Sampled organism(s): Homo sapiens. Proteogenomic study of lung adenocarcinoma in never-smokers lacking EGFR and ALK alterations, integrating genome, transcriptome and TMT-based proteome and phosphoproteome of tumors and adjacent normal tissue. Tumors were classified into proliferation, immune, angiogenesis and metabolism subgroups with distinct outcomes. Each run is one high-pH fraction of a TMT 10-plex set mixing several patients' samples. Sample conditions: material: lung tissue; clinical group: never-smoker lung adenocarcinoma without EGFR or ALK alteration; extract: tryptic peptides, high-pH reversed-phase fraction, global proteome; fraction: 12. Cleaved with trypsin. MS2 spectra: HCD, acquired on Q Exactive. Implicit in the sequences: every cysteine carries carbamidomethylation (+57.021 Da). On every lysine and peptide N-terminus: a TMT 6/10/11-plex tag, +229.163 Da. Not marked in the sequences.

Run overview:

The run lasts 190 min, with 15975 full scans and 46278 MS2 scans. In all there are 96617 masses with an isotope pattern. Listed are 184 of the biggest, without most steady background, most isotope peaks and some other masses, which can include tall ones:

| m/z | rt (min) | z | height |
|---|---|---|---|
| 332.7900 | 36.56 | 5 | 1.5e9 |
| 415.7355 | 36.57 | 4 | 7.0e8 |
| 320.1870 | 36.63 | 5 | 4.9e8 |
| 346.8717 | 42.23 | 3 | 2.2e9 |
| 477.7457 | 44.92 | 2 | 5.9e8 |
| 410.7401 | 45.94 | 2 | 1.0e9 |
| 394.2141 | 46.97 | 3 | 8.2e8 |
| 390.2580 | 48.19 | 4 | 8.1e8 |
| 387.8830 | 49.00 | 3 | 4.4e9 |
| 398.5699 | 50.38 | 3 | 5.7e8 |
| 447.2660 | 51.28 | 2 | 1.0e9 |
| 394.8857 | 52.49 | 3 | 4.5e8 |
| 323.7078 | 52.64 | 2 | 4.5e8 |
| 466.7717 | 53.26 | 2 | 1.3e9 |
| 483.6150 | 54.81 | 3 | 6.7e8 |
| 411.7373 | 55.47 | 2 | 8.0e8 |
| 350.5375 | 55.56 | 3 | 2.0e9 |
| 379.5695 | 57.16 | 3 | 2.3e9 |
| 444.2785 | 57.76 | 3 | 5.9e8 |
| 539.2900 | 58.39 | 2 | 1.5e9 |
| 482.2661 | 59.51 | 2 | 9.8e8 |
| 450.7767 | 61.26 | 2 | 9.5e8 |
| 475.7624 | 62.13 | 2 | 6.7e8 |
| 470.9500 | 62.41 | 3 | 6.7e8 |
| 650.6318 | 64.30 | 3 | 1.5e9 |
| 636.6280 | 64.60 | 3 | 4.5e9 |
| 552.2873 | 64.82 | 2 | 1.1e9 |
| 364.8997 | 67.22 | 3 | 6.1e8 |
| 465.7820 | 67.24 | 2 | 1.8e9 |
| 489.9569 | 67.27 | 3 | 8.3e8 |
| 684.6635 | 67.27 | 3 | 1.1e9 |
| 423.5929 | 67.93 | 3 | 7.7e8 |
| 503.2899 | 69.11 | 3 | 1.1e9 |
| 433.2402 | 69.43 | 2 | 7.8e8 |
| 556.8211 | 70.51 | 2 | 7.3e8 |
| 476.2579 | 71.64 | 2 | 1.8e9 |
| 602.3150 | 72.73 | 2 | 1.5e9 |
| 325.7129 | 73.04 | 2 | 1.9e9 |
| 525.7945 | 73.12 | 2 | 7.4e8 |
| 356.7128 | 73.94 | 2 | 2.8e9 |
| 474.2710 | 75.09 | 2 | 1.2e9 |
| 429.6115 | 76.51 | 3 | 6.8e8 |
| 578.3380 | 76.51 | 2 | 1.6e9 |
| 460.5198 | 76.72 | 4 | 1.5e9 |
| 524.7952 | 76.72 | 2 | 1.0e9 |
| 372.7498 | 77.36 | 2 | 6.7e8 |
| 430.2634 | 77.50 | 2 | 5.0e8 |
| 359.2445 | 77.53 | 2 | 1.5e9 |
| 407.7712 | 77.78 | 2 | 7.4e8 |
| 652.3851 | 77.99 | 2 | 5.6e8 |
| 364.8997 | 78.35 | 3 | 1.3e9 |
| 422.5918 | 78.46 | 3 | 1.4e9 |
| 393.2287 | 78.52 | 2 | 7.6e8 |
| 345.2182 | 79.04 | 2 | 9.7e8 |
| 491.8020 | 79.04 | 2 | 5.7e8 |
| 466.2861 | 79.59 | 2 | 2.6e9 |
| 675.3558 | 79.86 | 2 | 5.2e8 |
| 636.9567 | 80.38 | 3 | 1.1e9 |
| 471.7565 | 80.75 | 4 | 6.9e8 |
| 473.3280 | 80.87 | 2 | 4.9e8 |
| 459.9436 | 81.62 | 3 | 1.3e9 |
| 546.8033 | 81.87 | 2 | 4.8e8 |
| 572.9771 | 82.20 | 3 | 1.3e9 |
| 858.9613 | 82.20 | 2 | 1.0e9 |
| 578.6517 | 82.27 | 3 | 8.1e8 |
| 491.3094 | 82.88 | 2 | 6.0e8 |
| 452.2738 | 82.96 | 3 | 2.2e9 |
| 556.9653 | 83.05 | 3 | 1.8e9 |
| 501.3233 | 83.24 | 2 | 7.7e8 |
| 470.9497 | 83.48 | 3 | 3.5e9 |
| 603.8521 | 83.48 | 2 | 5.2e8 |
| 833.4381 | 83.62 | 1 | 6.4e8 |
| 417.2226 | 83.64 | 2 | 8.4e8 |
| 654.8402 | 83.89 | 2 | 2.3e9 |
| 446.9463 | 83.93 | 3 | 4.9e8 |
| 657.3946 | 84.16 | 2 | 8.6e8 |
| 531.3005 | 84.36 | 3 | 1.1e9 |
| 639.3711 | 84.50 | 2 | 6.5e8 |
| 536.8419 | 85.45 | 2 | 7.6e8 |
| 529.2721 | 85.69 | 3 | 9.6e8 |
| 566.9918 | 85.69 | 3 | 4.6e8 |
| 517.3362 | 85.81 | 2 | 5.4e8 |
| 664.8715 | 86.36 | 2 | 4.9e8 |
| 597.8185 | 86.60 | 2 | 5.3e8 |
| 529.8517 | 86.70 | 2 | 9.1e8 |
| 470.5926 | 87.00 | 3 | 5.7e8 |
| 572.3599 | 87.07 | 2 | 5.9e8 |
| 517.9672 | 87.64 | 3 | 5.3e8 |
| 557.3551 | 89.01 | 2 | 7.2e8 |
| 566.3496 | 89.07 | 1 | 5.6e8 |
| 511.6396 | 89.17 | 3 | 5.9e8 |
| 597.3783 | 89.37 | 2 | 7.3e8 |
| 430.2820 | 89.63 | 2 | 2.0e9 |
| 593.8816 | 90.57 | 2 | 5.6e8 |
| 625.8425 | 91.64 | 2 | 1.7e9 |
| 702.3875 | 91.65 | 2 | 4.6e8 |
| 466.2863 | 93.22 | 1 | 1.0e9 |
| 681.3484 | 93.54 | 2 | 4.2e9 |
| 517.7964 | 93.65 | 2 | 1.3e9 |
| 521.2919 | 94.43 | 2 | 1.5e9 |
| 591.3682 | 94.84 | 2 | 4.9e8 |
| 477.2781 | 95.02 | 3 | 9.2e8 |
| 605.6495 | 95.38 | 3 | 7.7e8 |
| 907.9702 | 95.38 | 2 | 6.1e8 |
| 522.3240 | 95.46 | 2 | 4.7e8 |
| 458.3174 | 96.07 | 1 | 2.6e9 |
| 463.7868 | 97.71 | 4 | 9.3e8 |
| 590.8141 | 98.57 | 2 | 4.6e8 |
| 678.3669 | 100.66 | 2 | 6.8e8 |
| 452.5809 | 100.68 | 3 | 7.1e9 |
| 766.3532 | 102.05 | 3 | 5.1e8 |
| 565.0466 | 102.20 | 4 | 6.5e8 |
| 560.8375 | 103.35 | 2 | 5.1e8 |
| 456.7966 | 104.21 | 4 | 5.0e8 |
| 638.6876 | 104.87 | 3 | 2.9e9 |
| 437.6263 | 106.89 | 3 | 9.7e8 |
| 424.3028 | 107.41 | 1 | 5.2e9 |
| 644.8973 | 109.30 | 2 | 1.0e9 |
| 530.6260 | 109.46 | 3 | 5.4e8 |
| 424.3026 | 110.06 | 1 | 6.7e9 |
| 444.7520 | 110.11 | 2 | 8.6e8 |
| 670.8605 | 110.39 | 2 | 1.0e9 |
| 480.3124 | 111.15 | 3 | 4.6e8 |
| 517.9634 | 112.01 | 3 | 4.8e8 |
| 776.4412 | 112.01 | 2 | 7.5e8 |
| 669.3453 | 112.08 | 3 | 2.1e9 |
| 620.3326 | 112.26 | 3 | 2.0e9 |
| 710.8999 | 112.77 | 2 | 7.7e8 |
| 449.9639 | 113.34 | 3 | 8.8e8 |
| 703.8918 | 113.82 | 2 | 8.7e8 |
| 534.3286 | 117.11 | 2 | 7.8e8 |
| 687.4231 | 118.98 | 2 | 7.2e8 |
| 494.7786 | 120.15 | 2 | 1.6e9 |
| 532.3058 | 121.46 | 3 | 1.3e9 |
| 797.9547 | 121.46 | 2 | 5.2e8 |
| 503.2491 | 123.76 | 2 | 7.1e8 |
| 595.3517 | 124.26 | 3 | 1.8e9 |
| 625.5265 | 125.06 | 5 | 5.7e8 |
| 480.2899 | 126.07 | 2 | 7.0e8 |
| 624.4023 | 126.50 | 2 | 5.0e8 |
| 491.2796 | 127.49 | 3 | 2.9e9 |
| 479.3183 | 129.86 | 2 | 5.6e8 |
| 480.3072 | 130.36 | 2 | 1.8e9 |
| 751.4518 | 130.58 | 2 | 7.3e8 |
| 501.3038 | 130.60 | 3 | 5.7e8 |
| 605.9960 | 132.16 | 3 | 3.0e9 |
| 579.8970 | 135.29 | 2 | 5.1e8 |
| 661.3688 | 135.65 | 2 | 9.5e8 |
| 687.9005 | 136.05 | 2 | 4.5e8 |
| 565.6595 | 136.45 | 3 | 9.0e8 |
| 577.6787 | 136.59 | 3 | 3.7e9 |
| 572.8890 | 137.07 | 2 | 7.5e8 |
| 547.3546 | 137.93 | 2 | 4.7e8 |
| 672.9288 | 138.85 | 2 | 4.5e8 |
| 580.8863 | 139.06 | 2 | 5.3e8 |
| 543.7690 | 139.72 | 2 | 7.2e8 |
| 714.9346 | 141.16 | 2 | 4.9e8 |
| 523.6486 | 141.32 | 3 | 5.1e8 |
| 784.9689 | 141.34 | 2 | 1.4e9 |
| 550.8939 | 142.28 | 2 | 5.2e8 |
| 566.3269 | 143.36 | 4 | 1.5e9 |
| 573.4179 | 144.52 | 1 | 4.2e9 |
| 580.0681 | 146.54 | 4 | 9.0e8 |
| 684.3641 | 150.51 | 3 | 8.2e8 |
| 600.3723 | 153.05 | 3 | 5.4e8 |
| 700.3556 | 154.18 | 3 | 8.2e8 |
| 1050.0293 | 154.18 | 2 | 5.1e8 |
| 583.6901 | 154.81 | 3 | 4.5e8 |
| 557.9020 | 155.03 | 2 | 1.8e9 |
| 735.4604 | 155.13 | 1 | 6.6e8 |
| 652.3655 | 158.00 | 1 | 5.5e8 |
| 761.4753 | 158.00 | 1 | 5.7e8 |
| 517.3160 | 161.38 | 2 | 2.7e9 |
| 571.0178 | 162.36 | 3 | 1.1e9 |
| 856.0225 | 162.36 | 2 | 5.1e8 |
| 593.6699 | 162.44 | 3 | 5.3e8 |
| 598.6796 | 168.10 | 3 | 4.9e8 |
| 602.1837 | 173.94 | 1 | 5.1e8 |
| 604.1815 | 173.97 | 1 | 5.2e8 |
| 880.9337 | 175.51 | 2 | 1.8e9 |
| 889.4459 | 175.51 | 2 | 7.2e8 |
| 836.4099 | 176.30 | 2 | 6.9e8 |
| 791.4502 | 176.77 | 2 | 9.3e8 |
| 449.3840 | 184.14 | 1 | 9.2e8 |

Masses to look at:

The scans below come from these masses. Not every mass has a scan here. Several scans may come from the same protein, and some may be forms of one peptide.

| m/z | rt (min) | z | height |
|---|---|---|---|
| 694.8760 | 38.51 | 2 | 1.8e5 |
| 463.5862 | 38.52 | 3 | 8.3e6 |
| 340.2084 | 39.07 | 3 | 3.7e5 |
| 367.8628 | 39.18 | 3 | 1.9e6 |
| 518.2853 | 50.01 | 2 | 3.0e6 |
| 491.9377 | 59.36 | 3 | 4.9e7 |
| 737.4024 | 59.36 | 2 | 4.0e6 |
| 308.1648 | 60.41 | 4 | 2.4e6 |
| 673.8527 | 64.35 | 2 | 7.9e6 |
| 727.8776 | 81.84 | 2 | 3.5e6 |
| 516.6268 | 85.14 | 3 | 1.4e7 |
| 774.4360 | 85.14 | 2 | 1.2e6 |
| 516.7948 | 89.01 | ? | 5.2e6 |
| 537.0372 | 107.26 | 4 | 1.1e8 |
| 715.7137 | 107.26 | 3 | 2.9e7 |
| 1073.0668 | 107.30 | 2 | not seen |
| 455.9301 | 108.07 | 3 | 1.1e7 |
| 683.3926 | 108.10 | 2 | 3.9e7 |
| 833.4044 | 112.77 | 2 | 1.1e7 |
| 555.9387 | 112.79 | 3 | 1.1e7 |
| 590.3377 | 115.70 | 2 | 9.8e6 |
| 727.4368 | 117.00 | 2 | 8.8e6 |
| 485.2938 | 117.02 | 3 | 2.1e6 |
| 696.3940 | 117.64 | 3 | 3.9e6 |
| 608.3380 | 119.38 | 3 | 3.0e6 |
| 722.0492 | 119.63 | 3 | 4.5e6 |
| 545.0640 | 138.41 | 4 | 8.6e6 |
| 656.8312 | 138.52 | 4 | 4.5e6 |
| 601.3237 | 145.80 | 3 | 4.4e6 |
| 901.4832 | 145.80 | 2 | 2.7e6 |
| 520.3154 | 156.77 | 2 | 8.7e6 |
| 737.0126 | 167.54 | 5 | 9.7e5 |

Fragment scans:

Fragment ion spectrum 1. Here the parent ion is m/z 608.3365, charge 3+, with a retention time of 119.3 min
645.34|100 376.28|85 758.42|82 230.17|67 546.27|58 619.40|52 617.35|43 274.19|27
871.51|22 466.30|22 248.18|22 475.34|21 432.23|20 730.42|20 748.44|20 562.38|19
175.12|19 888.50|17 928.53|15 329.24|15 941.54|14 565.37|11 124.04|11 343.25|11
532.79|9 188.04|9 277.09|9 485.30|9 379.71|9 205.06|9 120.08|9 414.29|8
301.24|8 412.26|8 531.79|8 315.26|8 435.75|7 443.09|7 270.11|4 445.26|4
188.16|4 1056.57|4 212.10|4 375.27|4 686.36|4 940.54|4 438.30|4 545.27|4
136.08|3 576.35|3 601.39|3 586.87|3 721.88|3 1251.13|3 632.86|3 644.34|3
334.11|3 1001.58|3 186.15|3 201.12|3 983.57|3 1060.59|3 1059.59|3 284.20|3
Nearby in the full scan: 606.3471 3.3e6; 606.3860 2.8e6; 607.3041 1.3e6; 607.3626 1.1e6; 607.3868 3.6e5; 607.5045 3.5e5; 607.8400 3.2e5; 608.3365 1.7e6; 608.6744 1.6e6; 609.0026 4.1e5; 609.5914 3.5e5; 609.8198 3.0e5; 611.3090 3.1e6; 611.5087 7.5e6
Peak assignments:
376.28 → y1
475.34 → y2
562.38 → y3
619.40 → y4
748.44 → y5
432.23 → b2
546.27 → b3
645.34 → b4
758.42 → b5
871.51 → b6
928.53 → b7
730.42 → y5-H2O
888.50 → y7-CH4SO
1001.58 → y8-CH4SO
617.35 → a4
205.06 → int GM(+15.99)
277.09 → int M(+15.99)E
284.20 → int LLG
334.11 → int GM(+15.99)E
230.17 → tag ion
Best match: SDNVLLGM(+15.99)EGSVK 99%
From: Serine/threonine-protein kinase PAK 2 (PAK2, Q13177)

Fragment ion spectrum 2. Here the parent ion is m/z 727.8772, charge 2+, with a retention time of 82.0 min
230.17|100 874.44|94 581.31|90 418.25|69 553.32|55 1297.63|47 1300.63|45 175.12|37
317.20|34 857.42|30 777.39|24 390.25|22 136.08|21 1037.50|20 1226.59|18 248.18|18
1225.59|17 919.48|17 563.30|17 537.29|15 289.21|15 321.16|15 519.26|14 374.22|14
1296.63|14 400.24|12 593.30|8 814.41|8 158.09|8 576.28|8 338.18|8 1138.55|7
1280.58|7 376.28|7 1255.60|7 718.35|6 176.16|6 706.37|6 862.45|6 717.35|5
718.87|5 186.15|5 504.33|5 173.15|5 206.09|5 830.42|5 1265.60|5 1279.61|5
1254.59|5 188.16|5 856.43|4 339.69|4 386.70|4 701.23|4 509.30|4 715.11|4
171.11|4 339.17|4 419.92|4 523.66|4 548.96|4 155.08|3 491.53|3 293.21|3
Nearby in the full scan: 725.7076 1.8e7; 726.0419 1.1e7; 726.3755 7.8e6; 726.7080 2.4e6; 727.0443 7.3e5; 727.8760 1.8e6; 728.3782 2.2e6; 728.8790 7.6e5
Peak assignments:
175.12 → y1
338.18 → y2
593.30 → y5
777.39 → y7
874.44 → y8
1037.50 → y9
519.26 → y9²⁺
1138.55 → y10
317.20 → b1
418.25 → b2
581.31 → b3
862.45 → b6
919.48 → b7
158.09 → y1-NH3
321.16 → y2-NH3
576.28 → y5-NH3
856.43 → y8-H2O
857.42 → y8-NH3
400.24 → b2-H2O
563.30 → b3-H2O
289.21 → a1
390.25 → a2
553.32 → a3
718.87 → p-H2O²⁺
155.08 → int GP
339.17 → int PPSG
136.08 → immonium Y
230.17 → tag ion
Best match: STYPPSGPTYR 99%
From: Acid ceramidase (ASAH1, Q13510)

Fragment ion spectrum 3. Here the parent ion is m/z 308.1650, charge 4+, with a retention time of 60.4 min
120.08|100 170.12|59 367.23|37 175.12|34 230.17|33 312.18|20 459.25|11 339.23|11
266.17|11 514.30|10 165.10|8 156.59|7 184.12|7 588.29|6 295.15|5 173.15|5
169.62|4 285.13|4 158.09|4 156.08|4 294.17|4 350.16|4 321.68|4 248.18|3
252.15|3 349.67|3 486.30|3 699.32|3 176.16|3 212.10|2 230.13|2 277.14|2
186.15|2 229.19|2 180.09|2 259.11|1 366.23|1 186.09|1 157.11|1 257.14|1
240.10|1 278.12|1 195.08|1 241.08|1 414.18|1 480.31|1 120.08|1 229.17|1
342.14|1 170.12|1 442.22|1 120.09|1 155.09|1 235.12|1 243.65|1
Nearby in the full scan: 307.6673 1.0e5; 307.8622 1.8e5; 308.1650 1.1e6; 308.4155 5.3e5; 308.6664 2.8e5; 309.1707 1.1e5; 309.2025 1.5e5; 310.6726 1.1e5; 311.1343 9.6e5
Peak assignments:
175.12 → y1
312.18 → y2
156.59 → y2²⁺
459.25 → y3
230.13 → y3²⁺
588.29 → y4
367.23 → b1
184.12 → b1²⁺
514.30 → b2
321.68 → b3²⁺
157.11 → y1-H2O
158.09 → y1-NH3
294.17 → y2-H2O
295.15 → y2-NH3
442.22 → y3-NH3
699.32 → y5-NH3
349.67 → y5-H2O²⁺
350.16 → y5-NH3²⁺
339.23 → a1
486.30 → a2
257.14 → int FH-CO
285.13 → int FH
414.18 → int EFH
120.08 → immonium F
230.17 → tag ion
Best match: HFQEFHR 99%
From: Phospholipase D1 (PLD1, Q13393)

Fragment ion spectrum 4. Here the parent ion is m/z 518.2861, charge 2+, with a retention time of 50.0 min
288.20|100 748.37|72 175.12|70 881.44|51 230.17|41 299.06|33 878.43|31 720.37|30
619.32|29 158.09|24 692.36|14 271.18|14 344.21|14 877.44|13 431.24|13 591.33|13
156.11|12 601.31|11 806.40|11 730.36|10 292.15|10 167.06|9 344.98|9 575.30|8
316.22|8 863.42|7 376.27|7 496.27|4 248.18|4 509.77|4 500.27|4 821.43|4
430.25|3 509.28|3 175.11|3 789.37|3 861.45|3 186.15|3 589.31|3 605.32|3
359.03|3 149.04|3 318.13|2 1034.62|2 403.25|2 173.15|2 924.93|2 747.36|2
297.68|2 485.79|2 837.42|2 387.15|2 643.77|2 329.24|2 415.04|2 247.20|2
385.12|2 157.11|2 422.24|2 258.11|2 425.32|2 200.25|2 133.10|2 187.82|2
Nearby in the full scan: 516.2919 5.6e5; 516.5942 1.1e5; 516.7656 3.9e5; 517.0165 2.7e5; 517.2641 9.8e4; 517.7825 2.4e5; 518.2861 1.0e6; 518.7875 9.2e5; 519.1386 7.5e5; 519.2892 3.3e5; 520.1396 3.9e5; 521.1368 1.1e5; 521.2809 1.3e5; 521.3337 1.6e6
Peak assignments:
175.12 → y1
288.20 → y2
605.32 → y5
692.36 → y6
344.21 → b1
431.24 → b2
619.32 → b4
748.37 → b5
861.45 → b6
157.11 → y1-H2O
158.09 → y1-NH3
271.18 → y2-NH3
500.27 → b3-H2O
601.31 → b4-H2O
730.36 → b5-H2O
316.22 → a1
403.25 → a2
591.33 → a4
720.37 → a5
509.28 → p-H2O²⁺
509.77 → p-NH3²⁺
318.13 → int STE
230.17 → tag ion
Best match: NSSTEIR 95%
From: LIM domain and actin-binding protein 1 (LIMA1, Q9UHB6)

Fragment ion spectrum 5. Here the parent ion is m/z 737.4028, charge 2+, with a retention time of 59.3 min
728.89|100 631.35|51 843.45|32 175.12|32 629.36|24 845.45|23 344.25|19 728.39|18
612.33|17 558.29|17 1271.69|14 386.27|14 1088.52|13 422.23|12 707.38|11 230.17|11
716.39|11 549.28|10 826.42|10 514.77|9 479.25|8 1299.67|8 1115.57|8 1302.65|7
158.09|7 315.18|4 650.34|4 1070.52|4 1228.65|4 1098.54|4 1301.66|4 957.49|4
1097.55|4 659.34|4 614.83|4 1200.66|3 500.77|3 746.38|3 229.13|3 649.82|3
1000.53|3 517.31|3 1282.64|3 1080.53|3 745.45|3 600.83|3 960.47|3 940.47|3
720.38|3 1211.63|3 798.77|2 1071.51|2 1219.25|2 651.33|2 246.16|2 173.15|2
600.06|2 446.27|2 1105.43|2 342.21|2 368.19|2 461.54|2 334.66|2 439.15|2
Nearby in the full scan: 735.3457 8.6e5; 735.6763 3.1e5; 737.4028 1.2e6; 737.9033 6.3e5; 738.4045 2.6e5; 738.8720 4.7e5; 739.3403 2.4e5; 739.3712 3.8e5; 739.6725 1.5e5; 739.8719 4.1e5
Peak assignments:
175.12 → y1
246.16 → y2
446.27 → y4
517.31 → y5
631.35 → y6
746.38 → y7
845.45 → y8
960.47 → y9
1088.52 → y10
386.27 → b1
629.36 → b3
843.45 → b5
422.23 → b5²⁺
957.49 → b6
479.25 → b6²⁺
514.77 → b7²⁺
1115.57 → b8
558.29 → b8²⁺
1228.65 → b9
614.83 → b9²⁺
650.34 → b10²⁺
158.09 → y1-NH3
229.13 → y2-NH3
342.21 → y3-NH3
1070.52 → y10-H2O
1071.51 → y10-NH3
612.33 → b3-NH3
826.42 → b5-NH3
940.47 → b6-NH3
1097.55 → b8-H2O
1098.54 → b8-NH3
549.28 → b8-H2O²⁺
1211.63 → b9-NH3
1200.66 → a9
728.39 → p-H2O²⁺
728.89 → p-NH3²⁺
230.17 → tag ion
Best match: RQDVDNASLAR 99%
From: Vimentin (VIM, P08670)

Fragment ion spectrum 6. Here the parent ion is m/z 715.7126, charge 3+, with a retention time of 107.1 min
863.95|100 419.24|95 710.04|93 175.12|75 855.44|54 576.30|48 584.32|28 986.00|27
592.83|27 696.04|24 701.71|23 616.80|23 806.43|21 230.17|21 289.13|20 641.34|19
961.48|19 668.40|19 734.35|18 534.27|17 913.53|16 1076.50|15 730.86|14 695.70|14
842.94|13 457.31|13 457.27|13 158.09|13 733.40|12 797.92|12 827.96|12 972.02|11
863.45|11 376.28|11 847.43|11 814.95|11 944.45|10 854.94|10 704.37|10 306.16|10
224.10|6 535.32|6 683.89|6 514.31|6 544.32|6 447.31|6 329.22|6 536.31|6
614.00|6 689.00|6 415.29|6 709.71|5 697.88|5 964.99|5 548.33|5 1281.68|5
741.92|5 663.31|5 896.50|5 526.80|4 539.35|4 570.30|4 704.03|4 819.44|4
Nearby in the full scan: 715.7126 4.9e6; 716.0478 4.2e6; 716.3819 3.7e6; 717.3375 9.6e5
Peak assignments:
175.12 → y1
306.16 → y2
419.24 → y3
534.27 → y4
663.31 → y5
734.35 → y6
847.43 → y7
961.48 → y8
1076.50 → y9
616.80 → y10²⁺
730.86 → y12²⁺
457.31 → b2
913.53 → b6
457.27 → b6²⁺
535.32 → b7²⁺
592.83 → b8²⁺
741.92 → b11²⁺
806.43 → b12²⁺
863.95 → b13²⁺
986.00 → b15²⁺
158.09 → y1-NH3
289.13 → y2-NH3
944.45 → y8-NH3
539.35 → b3-NH3
668.40 → b4-NH3
896.50 → b6-NH3
526.80 → b7-NH3²⁺
584.32 → b8-NH3²⁺
1281.68 → b9-NH3
641.34 → b9-NH3²⁺
697.88 → b10-NH3²⁺
733.40 → b11-NH3²⁺
797.92 → b12-NH3²⁺
854.94 → b13-H2O²⁺
855.44 → b13-NH3²⁺
709.71 → p-H2O³⁺
710.04 → p-NH3³⁺
230.17 → tag ion
Best match: ARVEVERDNLAEDIMR 99%
From: Vimentin (VIM, P08670)

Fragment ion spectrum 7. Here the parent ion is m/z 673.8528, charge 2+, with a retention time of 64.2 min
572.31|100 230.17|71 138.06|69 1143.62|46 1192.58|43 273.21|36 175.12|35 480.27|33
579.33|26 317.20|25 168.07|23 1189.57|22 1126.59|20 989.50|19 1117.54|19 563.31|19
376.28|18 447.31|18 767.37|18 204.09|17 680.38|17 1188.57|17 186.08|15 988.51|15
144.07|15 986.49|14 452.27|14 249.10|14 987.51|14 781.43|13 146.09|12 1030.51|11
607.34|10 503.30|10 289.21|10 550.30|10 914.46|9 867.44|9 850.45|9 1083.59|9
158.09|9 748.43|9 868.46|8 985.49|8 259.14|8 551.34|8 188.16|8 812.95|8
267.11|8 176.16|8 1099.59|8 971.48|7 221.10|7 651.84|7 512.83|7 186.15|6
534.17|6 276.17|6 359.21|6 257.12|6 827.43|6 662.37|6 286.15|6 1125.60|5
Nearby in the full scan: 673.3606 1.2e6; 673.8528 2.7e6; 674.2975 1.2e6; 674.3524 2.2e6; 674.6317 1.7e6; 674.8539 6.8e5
Peak assignments:
175.12 → y1
276.17 → y2
827.43 → y7
317.20 → b1
480.27 → b2
579.33 → b3
680.38 → b4
781.43 → b5
868.46 → b6
158.09 → y1-NH3
259.14 → y2-NH3
662.37 → b4-H2O
850.45 → b6-H2O
289.21 → a1
452.27 → a2
551.34 → a3
138.06 → ox HexNAc fragment
144.07 → ox HexNAc fragment
168.07 → ox HexNAc-2H2O
186.08 → ox HexNAc-H2O
204.09 → ox HexNAc
572.31 → Y0²⁺
1143.62 → Y0
230.17 → tag ion
Best match: SYVTTSTR plus O-linked sugar of composition HexNAc1 (+203.079 Da), site not determined 90%
From: Vimentin (VIM, P08670)

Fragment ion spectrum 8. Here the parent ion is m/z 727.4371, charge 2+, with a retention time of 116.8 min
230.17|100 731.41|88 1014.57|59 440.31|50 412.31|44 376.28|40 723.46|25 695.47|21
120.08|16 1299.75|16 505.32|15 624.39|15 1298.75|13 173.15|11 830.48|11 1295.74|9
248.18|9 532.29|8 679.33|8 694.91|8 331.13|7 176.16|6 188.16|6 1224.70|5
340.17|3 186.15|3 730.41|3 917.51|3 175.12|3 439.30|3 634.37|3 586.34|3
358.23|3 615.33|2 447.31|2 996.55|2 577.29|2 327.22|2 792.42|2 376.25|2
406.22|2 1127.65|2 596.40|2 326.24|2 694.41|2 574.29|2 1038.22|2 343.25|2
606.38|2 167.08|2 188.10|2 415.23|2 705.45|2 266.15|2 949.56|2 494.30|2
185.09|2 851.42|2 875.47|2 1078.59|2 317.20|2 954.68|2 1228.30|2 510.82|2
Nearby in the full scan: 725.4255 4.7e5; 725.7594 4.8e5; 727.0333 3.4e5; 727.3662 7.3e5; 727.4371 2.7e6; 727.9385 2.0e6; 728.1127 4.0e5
Peak assignments:
376.28 → y1
505.32 → y2
731.41 → y4
830.48 → y5
917.51 → y6
1014.57 → y7
1127.65 → y8
327.22 → b1
440.31 → b2
624.39 → b4
723.46 → b5
949.56 → b7
1078.59 → b8
996.55 → y7-H2O
606.38 → b4-H2O
705.45 → b5-H2O
412.31 → a2
596.40 → a4
695.47 → a5
167.08 → int PS-H2O
185.09 → int PS
230.17 → tag ion
Best match: PLPSVPEEK 99%
From: Serine/threonine-protein kinase PAK 2 (PAK2, Q13177)

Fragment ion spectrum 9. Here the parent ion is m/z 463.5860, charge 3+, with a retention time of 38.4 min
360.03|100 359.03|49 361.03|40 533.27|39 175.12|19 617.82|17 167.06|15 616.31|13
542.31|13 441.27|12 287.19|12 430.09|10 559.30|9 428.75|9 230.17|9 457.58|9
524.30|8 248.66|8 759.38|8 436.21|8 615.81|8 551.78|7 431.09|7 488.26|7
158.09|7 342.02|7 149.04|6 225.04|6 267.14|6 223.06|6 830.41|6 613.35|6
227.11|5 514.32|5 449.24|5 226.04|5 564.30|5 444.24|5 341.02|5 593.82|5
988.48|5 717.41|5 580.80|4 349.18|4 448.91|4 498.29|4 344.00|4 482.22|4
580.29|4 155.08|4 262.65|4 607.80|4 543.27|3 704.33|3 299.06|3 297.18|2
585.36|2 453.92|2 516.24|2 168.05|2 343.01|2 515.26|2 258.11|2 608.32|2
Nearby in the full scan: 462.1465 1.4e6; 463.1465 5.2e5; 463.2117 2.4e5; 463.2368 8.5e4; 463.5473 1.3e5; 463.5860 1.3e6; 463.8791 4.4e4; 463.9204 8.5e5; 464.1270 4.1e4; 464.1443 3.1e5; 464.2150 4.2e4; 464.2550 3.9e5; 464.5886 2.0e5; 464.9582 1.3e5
Peak assignments:
175.12 → y1
349.18 → y3
436.21 → y4
533.27 → y5
267.14 → y5²⁺
551.78 → y11²⁺
287.19 → b1
441.27 → b3
542.31 → b4
613.35 → b5
428.75 → b7²⁺
564.30 → b10²⁺
158.09 → y1-NH3
515.26 → y5-H2O
516.24 → y5-NH3
759.38 → y7-NH3
830.41 → y8-NH3
988.48 → y10-NH3
543.27 → y11-NH3²⁺
524.30 → b4-H2O
514.32 → a4
585.36 → a5
457.58 → p-H2O³⁺
230.17 → tag ion
Best match: GPGTASRPSSSR 99%
From: Vimentin (VIM, P08670)

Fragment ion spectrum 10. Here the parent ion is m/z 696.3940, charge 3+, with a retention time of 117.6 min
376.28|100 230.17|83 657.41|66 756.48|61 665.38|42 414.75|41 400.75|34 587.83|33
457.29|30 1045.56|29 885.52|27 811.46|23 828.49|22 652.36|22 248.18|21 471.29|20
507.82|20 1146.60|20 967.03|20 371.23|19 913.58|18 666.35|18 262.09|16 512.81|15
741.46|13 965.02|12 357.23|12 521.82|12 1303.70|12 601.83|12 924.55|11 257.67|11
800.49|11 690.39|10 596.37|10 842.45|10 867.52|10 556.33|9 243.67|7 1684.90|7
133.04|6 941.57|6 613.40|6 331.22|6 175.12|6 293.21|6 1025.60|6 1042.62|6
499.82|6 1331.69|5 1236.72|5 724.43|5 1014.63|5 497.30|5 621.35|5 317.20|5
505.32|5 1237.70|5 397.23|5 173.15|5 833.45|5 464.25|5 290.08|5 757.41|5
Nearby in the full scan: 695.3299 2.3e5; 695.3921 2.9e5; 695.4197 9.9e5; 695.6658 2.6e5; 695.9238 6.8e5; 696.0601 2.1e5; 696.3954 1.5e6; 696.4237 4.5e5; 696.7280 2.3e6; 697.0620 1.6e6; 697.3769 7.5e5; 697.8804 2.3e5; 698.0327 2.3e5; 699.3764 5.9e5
Peak assignments:
376.28 → y1
657.41 → y4
756.48 → y5
885.52 → y6
1045.56 → y7
1146.60 → y8
257.67 → b2²⁺
613.40 → b3
741.46 → b4
371.23 → b4²⁺
828.49 → b5
414.75 → b5²⁺
941.57 → b6
471.29 → b6²⁺
1042.62 → b7
521.82 → b7²⁺
601.83 → b8²⁺
1331.69 → b9
666.35 → b9²⁺
621.35 → y9-H2O²⁺
842.45 → y13-H2O²⁺
497.30 → b2-NH3
596.37 → b3-NH3
724.43 → b4-NH3
811.46 → b5-NH3
924.55 → b6-NH3
1025.60 → b7-NH3
512.81 → b7-H2O²⁺
800.49 → a5
913.58 → a6
1014.63 → a7
1303.70 → a9
690.39 → p-H2O³⁺
262.09 → int TC
290.08 → int CE
133.04 → immonium C(cam)
230.17 → tag ion
Best match: RQVQSLTCEVD(-18.01)ALK 85%
From: Vimentin (VIM, P08670)

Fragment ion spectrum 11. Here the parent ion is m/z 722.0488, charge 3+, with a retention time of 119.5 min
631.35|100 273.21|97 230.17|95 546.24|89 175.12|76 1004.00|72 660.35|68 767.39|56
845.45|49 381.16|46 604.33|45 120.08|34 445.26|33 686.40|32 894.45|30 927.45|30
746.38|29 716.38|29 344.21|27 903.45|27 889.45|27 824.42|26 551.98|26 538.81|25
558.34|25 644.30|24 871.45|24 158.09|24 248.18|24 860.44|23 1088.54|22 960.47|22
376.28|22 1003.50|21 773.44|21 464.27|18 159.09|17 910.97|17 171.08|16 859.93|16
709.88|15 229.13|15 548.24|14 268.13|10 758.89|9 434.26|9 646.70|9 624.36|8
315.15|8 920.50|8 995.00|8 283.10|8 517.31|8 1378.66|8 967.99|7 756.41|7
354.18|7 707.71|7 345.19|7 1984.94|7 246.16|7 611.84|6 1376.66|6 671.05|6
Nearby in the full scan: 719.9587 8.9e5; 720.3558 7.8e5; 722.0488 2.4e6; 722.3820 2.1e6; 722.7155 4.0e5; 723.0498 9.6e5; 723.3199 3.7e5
Compared with scan 5, the neutral mass is about 690.33 Da heavier. Recurring here: scan 5's y1, y2, y5, y6, y7, y8, y9 and y10. Moved by the same mass, divided by the ion's charge: scan 5's b5²⁺ to 767.39 (b11²⁺ here), b6²⁺ to 824.42 (b12²⁺ here), b7²⁺ to 859.93 (b13²⁺ here), b8²⁺ to 903.45 (b14²⁺ here).
Peak assignments:
175.12 → y1
246.16 → y2
517.31 → y5
631.35 → y6
746.38 → y7
845.45 → y8
960.47 → y9
1088.54 → y10
860.44 → y15²⁺
910.97 → y16²⁺
344.21 → b1
445.26 → b2
558.34 → b3
686.40 → b4
773.44 → b5
920.50 → b6
538.81 → b7²⁺
660.35 → b9²⁺
709.88 → b10²⁺
767.39 → b11²⁺
824.42 → b12²⁺
859.93 → b13²⁺
903.45 → b14²⁺
158.09 → y1-NH3
229.13 → y2-NH3
756.41 → b5-NH3
758.89 → b11-NH3²⁺
894.45 → b14-H2O²⁺
716.38 → p-NH3³⁺
120.08 → immonium F
230.17 → tag ion
Best match: NTLQSFRQDVDNASLAR 99%
From: Vimentin (VIM, P08670)

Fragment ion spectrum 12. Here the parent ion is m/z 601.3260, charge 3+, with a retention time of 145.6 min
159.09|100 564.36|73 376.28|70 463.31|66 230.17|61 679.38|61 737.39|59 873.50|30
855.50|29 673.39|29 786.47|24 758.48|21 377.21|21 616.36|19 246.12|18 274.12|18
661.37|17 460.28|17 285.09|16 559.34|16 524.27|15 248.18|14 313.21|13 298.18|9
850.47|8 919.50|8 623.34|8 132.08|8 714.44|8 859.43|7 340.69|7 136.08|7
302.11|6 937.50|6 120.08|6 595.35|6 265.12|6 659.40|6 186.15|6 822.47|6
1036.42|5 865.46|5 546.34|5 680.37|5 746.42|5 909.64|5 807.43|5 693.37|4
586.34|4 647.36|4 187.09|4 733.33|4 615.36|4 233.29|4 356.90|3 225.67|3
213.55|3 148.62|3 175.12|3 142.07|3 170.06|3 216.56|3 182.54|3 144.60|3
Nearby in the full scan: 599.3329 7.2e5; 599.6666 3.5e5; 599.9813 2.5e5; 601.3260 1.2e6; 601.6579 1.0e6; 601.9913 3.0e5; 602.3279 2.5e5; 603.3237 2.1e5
Peak assignments:
376.28 → y1
463.31 → y2
564.36 → y3
679.38 → y4
865.46 → y5
377.21 → b1
524.27 → b2
623.34 → b3
737.39 → b5
850.47 → b6
937.50 → b7
546.34 → y3-H2O
661.37 → y4-H2O
460.28 → b2-CH4SO
559.34 → b3-CH4SO
616.36 → b4-CH4SO
673.39 → b5-CH4SO
786.47 → b6-CH4SO
873.50 → b7-CH4SO
595.35 → a3
822.47 → a6
246.12 → int SW-CO
274.12 → int SW
302.11 → int WD
120.08 → immonium F
159.09 → immonium W
230.17 → tag ion
Best match: M(+15.99)FVGGLSWDTSK 99%
From: Heterogeneous nuclear ribonucleoprotein A/B (HNRNPAB, Q99729)

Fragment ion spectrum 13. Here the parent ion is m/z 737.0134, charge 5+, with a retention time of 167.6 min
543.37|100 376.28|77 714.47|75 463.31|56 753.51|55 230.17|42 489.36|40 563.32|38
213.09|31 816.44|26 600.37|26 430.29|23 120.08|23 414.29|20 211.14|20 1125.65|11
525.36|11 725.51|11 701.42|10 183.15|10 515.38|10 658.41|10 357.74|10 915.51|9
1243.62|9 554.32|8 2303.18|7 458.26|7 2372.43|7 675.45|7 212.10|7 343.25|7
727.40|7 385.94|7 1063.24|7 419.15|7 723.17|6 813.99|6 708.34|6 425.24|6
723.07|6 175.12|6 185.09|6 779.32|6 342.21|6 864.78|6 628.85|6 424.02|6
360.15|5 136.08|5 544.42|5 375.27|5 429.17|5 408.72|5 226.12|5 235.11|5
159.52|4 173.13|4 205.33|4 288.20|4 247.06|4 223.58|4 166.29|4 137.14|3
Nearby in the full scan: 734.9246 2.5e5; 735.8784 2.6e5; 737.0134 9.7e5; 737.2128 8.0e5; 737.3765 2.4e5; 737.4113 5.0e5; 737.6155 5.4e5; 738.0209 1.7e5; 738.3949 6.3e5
Peak assignments:
376.28 → y1
463.31 → y2
600.37 → y3
701.42 → y4
816.44 → y5
408.72 → y5²⁺
915.51 → y6
458.26 → y6²⁺
1125.65 → y8
563.32 → y8²⁺
343.25 → b1
430.29 → b2
543.37 → b3
753.51 → b5
342.21 → y4-H2O²⁺
554.32 → y8-H2O²⁺
525.36 → b3-H2O
515.38 → a3
725.51 → a5
183.15 → int LP-CO
211.14 → int LP
212.10 → int PN
235.11 → int FS
425.24 → int PLVD
120.08 → immonium F
230.17 → tag ion
Best match: ISLPLPNFSSLNLRETN(+0.98)LDSLPLVDTHSK as its M+1 isotope 30%; or ISLPLPNFSSLN(+0.98)LRETNLDSLPLVDTHSK as its M+1 isotope 25%; or ISLPLPN(+0.98)FSSLNLRETNLDSLPLVDTHSK as its M+1 isotope 20%; or ISLPLPNFSSLNLRETNLDSLPLVDTHSK as its M+2 isotope 15%
The 1 Da shift has two readings: isotope or deamidation.
From: Vimentin (VIM, P08670)

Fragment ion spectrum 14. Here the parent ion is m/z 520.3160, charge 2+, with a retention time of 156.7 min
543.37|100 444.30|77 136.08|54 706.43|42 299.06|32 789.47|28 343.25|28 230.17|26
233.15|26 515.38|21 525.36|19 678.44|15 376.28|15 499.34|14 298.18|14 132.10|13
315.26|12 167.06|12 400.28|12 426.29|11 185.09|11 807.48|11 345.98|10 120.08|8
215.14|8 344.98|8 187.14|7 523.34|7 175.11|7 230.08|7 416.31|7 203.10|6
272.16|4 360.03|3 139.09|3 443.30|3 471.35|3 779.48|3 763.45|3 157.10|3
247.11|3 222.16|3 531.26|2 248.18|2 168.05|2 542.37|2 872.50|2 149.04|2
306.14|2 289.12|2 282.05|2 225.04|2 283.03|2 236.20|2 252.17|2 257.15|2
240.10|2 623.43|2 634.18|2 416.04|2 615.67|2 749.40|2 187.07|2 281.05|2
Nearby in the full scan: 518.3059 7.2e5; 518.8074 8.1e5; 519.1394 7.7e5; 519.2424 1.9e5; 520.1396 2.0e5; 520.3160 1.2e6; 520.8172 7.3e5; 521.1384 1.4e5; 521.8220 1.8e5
Peak assignments:
132.10 → y1
233.15 → y2
343.25 → b1
444.30 → b2
543.37 → b3
706.43 → b4
807.48 → b5
215.14 → y2-H2O
426.29 → b2-H2O
525.36 → b3-H2O
789.47 → b5-H2O
315.26 → a1
416.31 → a2
515.38 → a3
678.44 → a4
779.48 → a5
175.11 → int TT-CO
185.09 → int TT-H2O
203.10 → int TT
136.08 → immonium Y
230.17 → tag ion
Best match: LTVYTTL 99%
From: Acid ceramidase (ASAH1, Q13510)

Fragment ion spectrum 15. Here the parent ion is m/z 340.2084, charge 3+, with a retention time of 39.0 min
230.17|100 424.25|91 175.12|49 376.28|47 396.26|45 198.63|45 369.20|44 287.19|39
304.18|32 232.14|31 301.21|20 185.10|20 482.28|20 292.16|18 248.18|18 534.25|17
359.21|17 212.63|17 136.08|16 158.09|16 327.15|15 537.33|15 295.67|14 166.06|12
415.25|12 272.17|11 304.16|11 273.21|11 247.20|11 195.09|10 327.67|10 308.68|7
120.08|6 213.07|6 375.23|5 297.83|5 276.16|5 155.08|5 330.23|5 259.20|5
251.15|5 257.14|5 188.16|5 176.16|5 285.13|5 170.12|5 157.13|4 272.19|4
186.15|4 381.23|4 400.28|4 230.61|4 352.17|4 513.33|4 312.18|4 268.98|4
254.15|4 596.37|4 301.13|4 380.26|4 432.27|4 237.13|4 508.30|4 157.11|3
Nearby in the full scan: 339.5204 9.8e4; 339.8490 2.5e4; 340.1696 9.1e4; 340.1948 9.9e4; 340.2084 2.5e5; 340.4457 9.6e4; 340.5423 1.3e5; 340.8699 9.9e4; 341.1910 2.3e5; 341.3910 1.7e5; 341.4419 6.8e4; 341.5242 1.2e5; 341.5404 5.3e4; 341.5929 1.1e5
Peak assignments:
175.12 → y1
232.14 → y2
369.20 → y3
185.10 → y3²⁺
482.28 → y4
287.19 → b1
424.25 → b2
212.63 → b2²⁺
537.33 → b3
157.11 → y1-H2O
158.09 → y1-NH3
352.17 → y3-NH3
259.20 → a1
396.26 → a2
195.09 → int HG
251.15 → int HL
230.17 → tag ion
Best match: GHLIHGR 98%
From: Acid ceramidase (ASAH1, Q13510)

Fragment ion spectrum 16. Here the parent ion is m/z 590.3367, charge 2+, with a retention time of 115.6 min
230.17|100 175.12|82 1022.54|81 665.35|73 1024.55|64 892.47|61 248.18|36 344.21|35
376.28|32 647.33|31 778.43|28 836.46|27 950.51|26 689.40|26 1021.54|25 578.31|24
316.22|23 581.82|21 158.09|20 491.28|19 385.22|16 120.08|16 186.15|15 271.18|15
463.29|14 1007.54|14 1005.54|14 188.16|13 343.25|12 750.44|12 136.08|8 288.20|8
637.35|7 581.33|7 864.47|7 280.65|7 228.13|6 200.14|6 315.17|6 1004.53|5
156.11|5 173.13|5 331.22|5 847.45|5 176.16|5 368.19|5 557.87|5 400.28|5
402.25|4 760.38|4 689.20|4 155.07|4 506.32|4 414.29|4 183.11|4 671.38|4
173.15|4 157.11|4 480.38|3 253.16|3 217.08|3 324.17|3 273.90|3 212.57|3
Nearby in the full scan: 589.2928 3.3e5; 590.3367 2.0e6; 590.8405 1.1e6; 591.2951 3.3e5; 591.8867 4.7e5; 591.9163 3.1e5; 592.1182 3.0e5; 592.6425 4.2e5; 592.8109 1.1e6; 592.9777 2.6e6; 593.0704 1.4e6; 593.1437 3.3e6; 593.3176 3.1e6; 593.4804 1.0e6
Peak assignments:
175.12 → y1
288.20 → y2
402.25 → y3
689.40 → y6
836.46 → y7
344.21 → b1
491.28 → b2
578.31 → b3
665.35 → b4
778.43 → b5
892.47 → b6
157.11 → y1-H2O
158.09 → y1-NH3
271.18 → y2-NH3
385.22 → y3-NH3
671.38 → y6-H2O
647.33 → b4-H2O
316.22 → a1
463.29 → a2
637.35 → a4
750.44 → a5
864.47 → a6
581.33 → p-H2O²⁺
581.82 → p-NH3²⁺
200.14 → int LN-CO
228.13 → int LN
315.17 → int SLN
120.08 → immonium F
230.17 → tag ion
Best match: NFSSLNLR 99%
From: Vimentin (VIM, P08670)

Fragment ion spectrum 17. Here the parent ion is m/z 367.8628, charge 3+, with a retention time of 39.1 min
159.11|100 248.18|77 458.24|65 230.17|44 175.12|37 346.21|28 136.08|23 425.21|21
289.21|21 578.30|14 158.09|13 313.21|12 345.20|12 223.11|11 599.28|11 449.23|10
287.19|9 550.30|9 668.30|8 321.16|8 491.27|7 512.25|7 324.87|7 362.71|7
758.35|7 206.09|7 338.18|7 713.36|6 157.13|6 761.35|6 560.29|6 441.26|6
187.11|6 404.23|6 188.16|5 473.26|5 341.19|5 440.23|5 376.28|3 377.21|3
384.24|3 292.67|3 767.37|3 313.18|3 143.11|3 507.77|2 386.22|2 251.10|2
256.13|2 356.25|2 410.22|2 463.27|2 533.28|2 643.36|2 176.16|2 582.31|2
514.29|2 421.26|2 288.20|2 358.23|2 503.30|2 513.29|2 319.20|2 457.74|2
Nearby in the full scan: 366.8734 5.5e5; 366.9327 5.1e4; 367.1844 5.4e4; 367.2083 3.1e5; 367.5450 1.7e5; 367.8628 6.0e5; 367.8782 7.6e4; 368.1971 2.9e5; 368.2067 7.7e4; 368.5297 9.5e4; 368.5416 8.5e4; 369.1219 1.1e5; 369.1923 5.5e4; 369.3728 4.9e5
Peak assignments:
175.12 → y1
338.18 → y2
425.21 → y3
512.25 → y4
599.28 → y5
503.30 → b3
158.09 → y1-NH3
321.16 → y2-NH3
668.30 → y6-H2O
767.37 → y7-H2O
289.21 → a1
136.08 → immonium Y
230.17 → tag ion
Best match: SVSSSSYR 98%
From: Vimentin (VIM, P08670)

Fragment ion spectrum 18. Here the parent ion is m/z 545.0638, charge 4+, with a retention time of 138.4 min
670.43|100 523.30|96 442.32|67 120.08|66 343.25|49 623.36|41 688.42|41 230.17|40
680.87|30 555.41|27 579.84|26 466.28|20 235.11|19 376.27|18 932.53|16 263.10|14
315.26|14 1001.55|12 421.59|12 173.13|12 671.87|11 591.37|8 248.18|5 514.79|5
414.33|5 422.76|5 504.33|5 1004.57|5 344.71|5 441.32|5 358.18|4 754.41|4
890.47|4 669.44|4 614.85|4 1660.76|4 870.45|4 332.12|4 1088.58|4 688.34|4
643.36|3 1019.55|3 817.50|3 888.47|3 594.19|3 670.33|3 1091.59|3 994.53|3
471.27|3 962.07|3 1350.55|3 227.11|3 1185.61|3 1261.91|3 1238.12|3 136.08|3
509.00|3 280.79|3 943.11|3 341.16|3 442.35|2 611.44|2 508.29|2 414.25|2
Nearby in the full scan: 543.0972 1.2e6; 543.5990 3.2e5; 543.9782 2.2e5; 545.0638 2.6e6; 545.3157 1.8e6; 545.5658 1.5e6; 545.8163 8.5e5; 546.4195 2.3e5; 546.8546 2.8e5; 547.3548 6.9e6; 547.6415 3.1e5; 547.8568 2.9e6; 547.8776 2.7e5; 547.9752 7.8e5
Peak assignments:
376.27 → y1
504.33 → y2
591.37 → y3
688.42 → y4
344.71 → y4²⁺
422.76 → y5²⁺
466.28 → y6²⁺
523.30 → y7²⁺
579.84 → y8²⁺
623.36 → y9²⁺
680.87 → y10²⁺
754.41 → y11²⁺
343.25 → b1
442.32 → b2
555.41 → b3
670.43 → b4
817.50 → b5
932.53 → b6
1019.55 → b7
414.25 → y5-NH3²⁺
514.79 → y7-NH3²⁺
614.85 → y9-NH3²⁺
671.87 → y10-H2O²⁺
1001.55 → b7-H2O
315.26 → a1
414.33 → a2
235.11 → int DF-CO
263.10 → int DF
358.18 → int NSR
120.08 → immonium F
230.17 → tag ion
Best match: IVIDFDSINSRPSQK 99%
From: Deoxycytidylate deaminase (DCTD, P32321)

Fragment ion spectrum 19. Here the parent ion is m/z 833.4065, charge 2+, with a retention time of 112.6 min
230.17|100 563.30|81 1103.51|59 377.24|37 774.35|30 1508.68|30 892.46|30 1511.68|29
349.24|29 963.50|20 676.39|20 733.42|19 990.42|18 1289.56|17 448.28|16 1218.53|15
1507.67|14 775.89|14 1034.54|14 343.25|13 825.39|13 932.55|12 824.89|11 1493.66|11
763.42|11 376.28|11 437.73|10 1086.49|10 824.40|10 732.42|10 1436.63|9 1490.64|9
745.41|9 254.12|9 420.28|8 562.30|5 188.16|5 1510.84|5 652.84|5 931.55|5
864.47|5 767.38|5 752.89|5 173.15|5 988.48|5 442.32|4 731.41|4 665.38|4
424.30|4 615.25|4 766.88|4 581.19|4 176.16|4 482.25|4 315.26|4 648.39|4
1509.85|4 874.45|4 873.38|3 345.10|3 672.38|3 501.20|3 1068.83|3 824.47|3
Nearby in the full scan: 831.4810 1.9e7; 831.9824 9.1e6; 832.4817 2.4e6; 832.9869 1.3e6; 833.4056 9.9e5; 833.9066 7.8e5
Peak assignments:
774.35 → y7
990.42 → y9
1103.51 → y10
1218.53 → y11
1289.56 → y12
377.24 → b1
448.28 → b2
563.30 → b3
676.39 → b4
763.42 → b5
892.46 → b6
963.50 → b7
1034.54 → b8
652.84 → b10²⁺
766.88 → b12²⁺
345.10 → y3-NH3
501.20 → y4-NH3
615.25 → y5-NH3
1086.49 → y10-NH3
745.41 → b5-H2O
874.45 → b6-H2O
349.24 → a1
420.28 → a2
648.39 → a4
864.47 → a6
824.40 → p-H2O²⁺
824.89 → p-NH3²⁺
230.17 → tag ion
767.38 → b12²⁺ M+1
825.39 → p-NH3²⁺ M+1
Best match: FADLSEAANRNND 99%
From: Vimentin (VIM, P08670)

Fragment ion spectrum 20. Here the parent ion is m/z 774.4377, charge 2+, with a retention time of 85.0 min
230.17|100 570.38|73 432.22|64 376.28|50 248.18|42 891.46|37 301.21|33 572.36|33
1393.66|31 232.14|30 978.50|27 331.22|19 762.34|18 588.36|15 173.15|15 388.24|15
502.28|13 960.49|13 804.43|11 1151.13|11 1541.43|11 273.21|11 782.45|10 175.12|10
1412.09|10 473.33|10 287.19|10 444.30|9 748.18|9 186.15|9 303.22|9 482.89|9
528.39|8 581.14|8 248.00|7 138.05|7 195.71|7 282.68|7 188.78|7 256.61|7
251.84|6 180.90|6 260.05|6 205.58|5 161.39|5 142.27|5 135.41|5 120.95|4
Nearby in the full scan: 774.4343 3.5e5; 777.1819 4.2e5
Peak assignments:
376.28 → y1
473.33 → y2
570.38 → y3
301.21 → b1
388.24 → b2
588.36 → b4
804.43 → b6
891.46 → b7
978.50 → b8
960.49 → b8-H2O
273.21 → a1
230.17 → tag ion
Best match: ASSLSESSPPK 99%
From: LIM domain and actin-binding protein 1 (LIMA1, Q9UHB6)

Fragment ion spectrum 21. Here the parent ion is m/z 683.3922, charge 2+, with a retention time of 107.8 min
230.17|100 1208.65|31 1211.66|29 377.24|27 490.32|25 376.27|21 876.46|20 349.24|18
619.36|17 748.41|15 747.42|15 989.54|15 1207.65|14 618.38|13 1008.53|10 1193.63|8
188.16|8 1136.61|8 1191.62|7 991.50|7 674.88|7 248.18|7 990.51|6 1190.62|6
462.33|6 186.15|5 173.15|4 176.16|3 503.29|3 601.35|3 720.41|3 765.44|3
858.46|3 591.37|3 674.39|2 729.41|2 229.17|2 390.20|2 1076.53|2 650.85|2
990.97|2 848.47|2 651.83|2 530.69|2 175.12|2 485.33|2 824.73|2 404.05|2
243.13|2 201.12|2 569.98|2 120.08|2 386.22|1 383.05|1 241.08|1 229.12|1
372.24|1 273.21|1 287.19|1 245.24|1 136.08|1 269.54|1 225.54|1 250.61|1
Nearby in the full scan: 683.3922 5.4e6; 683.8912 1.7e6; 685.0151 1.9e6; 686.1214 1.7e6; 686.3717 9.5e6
Peak assignments:
376.27 → y1
618.38 → y3
747.42 → y4
989.54 → y6
377.24 → b1
490.32 → b2
619.36 → b3
748.41 → b4
876.46 → b5
990.51 → b6
729.41 → y4-H2O
601.35 → b3-H2O
858.46 → b5-H2O
349.24 → a1
462.33 → a2
591.37 → a3
720.41 → a4
848.47 → a5
674.39 → p-H2O²⁺
674.88 → p-NH3²⁺
243.13 → int LE
120.08 → immonium F
230.17 → tag ion
Best match: FLEQ(+0.98)QNK 98%
From: Vimentin (VIM, P08670) (or a close relative)

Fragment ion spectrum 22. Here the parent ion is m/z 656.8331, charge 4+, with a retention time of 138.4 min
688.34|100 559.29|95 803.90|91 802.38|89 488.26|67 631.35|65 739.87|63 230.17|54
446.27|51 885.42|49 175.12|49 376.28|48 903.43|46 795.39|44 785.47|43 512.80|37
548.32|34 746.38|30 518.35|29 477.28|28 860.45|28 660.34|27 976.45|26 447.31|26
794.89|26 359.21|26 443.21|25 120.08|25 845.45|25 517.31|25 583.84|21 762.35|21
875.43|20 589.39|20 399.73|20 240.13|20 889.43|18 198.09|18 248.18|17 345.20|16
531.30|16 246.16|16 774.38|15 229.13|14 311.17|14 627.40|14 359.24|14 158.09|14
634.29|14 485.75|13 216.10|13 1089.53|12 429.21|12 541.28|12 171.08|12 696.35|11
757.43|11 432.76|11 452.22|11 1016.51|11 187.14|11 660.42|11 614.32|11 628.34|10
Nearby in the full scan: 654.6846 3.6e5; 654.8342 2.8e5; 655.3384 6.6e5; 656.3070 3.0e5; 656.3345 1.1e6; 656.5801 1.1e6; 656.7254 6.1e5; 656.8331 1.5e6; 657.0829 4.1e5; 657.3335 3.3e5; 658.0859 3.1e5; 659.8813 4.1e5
Peak assignments:
175.12 → y1
246.16 → y2
359.24 → y3
446.27 → y4
517.31 → y5
631.35 → y6
746.38 → y7
845.45 → y8
696.35 → y12²⁺
739.87 → y13²⁺
803.90 → y14²⁺
860.45 → y15²⁺
359.21 → b1
488.26 → b2
559.29 → b3
688.34 → b4
802.38 → b5
903.43 → b6
1016.51 → b7
889.43 → b13²⁺
158.09 → y1-NH3
229.13 → y2-NH3
614.32 → y6-NH3
794.89 → y14-H2O²⁺
795.39 → y14-NH3²⁺
541.28 → b3-H2O
885.42 → b6-H2O
531.30 → a3
660.34 → a4
774.38 → a5
875.43 → a6
198.09 → int NT-H2O
216.10 → int NT
120.08 → immonium F
230.17 → tag ion
Best match: EEAENTLQSFRQDVDNASLAR as its M+2 isotope 99%
From: Vimentin (VIM, P08670)

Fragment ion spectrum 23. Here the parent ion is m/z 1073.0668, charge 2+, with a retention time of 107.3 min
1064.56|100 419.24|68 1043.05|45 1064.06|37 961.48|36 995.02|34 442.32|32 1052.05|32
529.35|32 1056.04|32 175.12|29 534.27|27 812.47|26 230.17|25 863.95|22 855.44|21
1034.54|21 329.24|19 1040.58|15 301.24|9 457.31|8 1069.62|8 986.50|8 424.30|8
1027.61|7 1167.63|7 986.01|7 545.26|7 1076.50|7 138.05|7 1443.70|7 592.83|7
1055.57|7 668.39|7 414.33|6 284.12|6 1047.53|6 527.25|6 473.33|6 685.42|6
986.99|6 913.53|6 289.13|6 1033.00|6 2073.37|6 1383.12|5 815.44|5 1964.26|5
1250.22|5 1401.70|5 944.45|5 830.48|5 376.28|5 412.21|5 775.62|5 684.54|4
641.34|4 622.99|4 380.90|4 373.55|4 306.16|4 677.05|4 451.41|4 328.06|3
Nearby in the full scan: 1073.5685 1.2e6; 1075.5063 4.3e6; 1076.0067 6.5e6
Same neutral mass as scan 6, in a different charge state and at about the same time. Recurring here: scan 6's b13²⁺, b15²⁺, y1, y2, y3, y4, y8 and y9.
Peak assignments:
175.12 → y1
306.16 → y2
419.24 → y3
534.27 → y4
961.48 → y8
1076.50 → y9
457.31 → b2
685.42 → b4
913.53 → b6
1069.62 → b7
592.83 → b8²⁺
863.95 → b13²⁺
986.01 → b15²⁺
289.13 → y2-NH3
944.45 → y8-NH3
668.39 → b4-NH3
1167.63 → b8-NH3
641.34 → b9-NH3²⁺
855.44 → b13-NH3²⁺
1064.06 → p-H2O²⁺
1064.56 → p-NH3²⁺
230.17 → tag ion
Best match: ARVEVERDNLAEDIMR 99%
From: Vimentin (VIM, P08670)

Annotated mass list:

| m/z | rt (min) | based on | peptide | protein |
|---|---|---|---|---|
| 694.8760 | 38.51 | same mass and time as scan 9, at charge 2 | GPGTASRPSSSR | VIM |
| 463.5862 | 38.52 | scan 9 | GPGTASRPSSSR | VIM |
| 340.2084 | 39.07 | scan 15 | GHLIHGR | ASAH1 |
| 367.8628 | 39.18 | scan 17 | SVSSSSYR | VIM |
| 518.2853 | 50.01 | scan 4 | NSSTEIR | LIMA1 |
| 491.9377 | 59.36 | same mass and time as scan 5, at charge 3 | RQDVDNASLAR | VIM |
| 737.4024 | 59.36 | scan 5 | RQDVDNASLAR | VIM |
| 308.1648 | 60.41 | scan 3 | HFQEFHR | PLD1 |
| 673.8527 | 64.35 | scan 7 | SYVTTSTR with O-linked sugar of composition HexNAc1 (+203.079 Da); the site is not settled | VIM |
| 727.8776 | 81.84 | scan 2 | STYPPSGPTYR | ASAH1 |
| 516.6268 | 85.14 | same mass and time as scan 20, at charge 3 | ASSLSESSPPK | LIMA1 |
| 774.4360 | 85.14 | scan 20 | ASSLSESSPPK | LIMA1 |
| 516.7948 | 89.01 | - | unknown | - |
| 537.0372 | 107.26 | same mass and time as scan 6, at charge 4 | ARVEVERDNLAEDIMR | VIM |
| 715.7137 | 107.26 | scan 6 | ARVEVERDNLAEDIMR | VIM |
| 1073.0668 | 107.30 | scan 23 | ARVEVERDNLAEDIMR | VIM |
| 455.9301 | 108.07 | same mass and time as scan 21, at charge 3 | FLEQ(+0.98)QNK | VIM (or a close relative) |
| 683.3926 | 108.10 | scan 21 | FLEQ(+0.98)QNK | VIM (or a close relative) |
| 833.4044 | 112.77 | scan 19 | FADLSEAANRNND | VIM |
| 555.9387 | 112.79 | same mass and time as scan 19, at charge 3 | FADLSEAANRNND | VIM |
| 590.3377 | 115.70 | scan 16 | NFSSLNLR | VIM |
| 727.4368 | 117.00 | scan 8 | PLPSVPEEK | PAK2 |
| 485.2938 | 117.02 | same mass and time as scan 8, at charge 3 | PLPSVPEEK | PAK2 |
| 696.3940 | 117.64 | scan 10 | RQVQSLTCEVD(-18.01)ALK | VIM |
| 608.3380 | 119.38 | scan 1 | SDNVLLGM(+15.99)EGSVK | PAK2 |
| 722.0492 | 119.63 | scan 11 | NTLQSFRQDVDNASLAR | VIM |
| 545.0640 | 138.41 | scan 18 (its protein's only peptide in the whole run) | IVIDFDSINSRPSQK | DCTD (rests on one peptide) |
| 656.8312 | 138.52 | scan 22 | EEAENTLQSFRQDVDNASLAR as its M+2 isotope | VIM |
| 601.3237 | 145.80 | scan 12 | M(+15.99)FVGGLSWDTSK | HNRNPAB |
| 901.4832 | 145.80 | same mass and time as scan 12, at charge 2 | M(+15.99)FVGGLSWDTSK | HNRNPAB |
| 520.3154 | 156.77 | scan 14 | LTVYTTL | ASAH1 |
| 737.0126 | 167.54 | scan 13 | ISLPLPNFSSLNLRETN(+0.98)LDSLPLVDTHSK as its M+1 isotope (uncertain) | VIM |

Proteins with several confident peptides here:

- Scans 1 and 8: 2 peptides of Serine/threonine-protein kinase PAK 2 (PAK2, Q13177). These scans cover residues 39-47 and 371-383 of its 524 residues.
- Scans 2, 14 and 15: 3 peptides of Acid ceramidase (ASAH1, Q13510). These scans cover residues 34-44, 153-159 and 367-373 of its 395 residues.
- Scans 4 and 20: 2 peptides of LIM domain and actin-binding protein 1 (LIMA1, Q9UHB6). These scans cover residues 92-98 and 367-377 of its 759 residues.
- Scans 5, 6, 7, 9, 10, 11, 13, 16, 17, 19, 21, 22 and 23: 12 peptides of Vimentin (VIM, P08670). These scans cover residues 5-12, 17-36, 123-129, 169-184, 197-217, 295-307, 321-334 and 411-439 of its 466 residues. 1 of the peptides could also come from a close relative.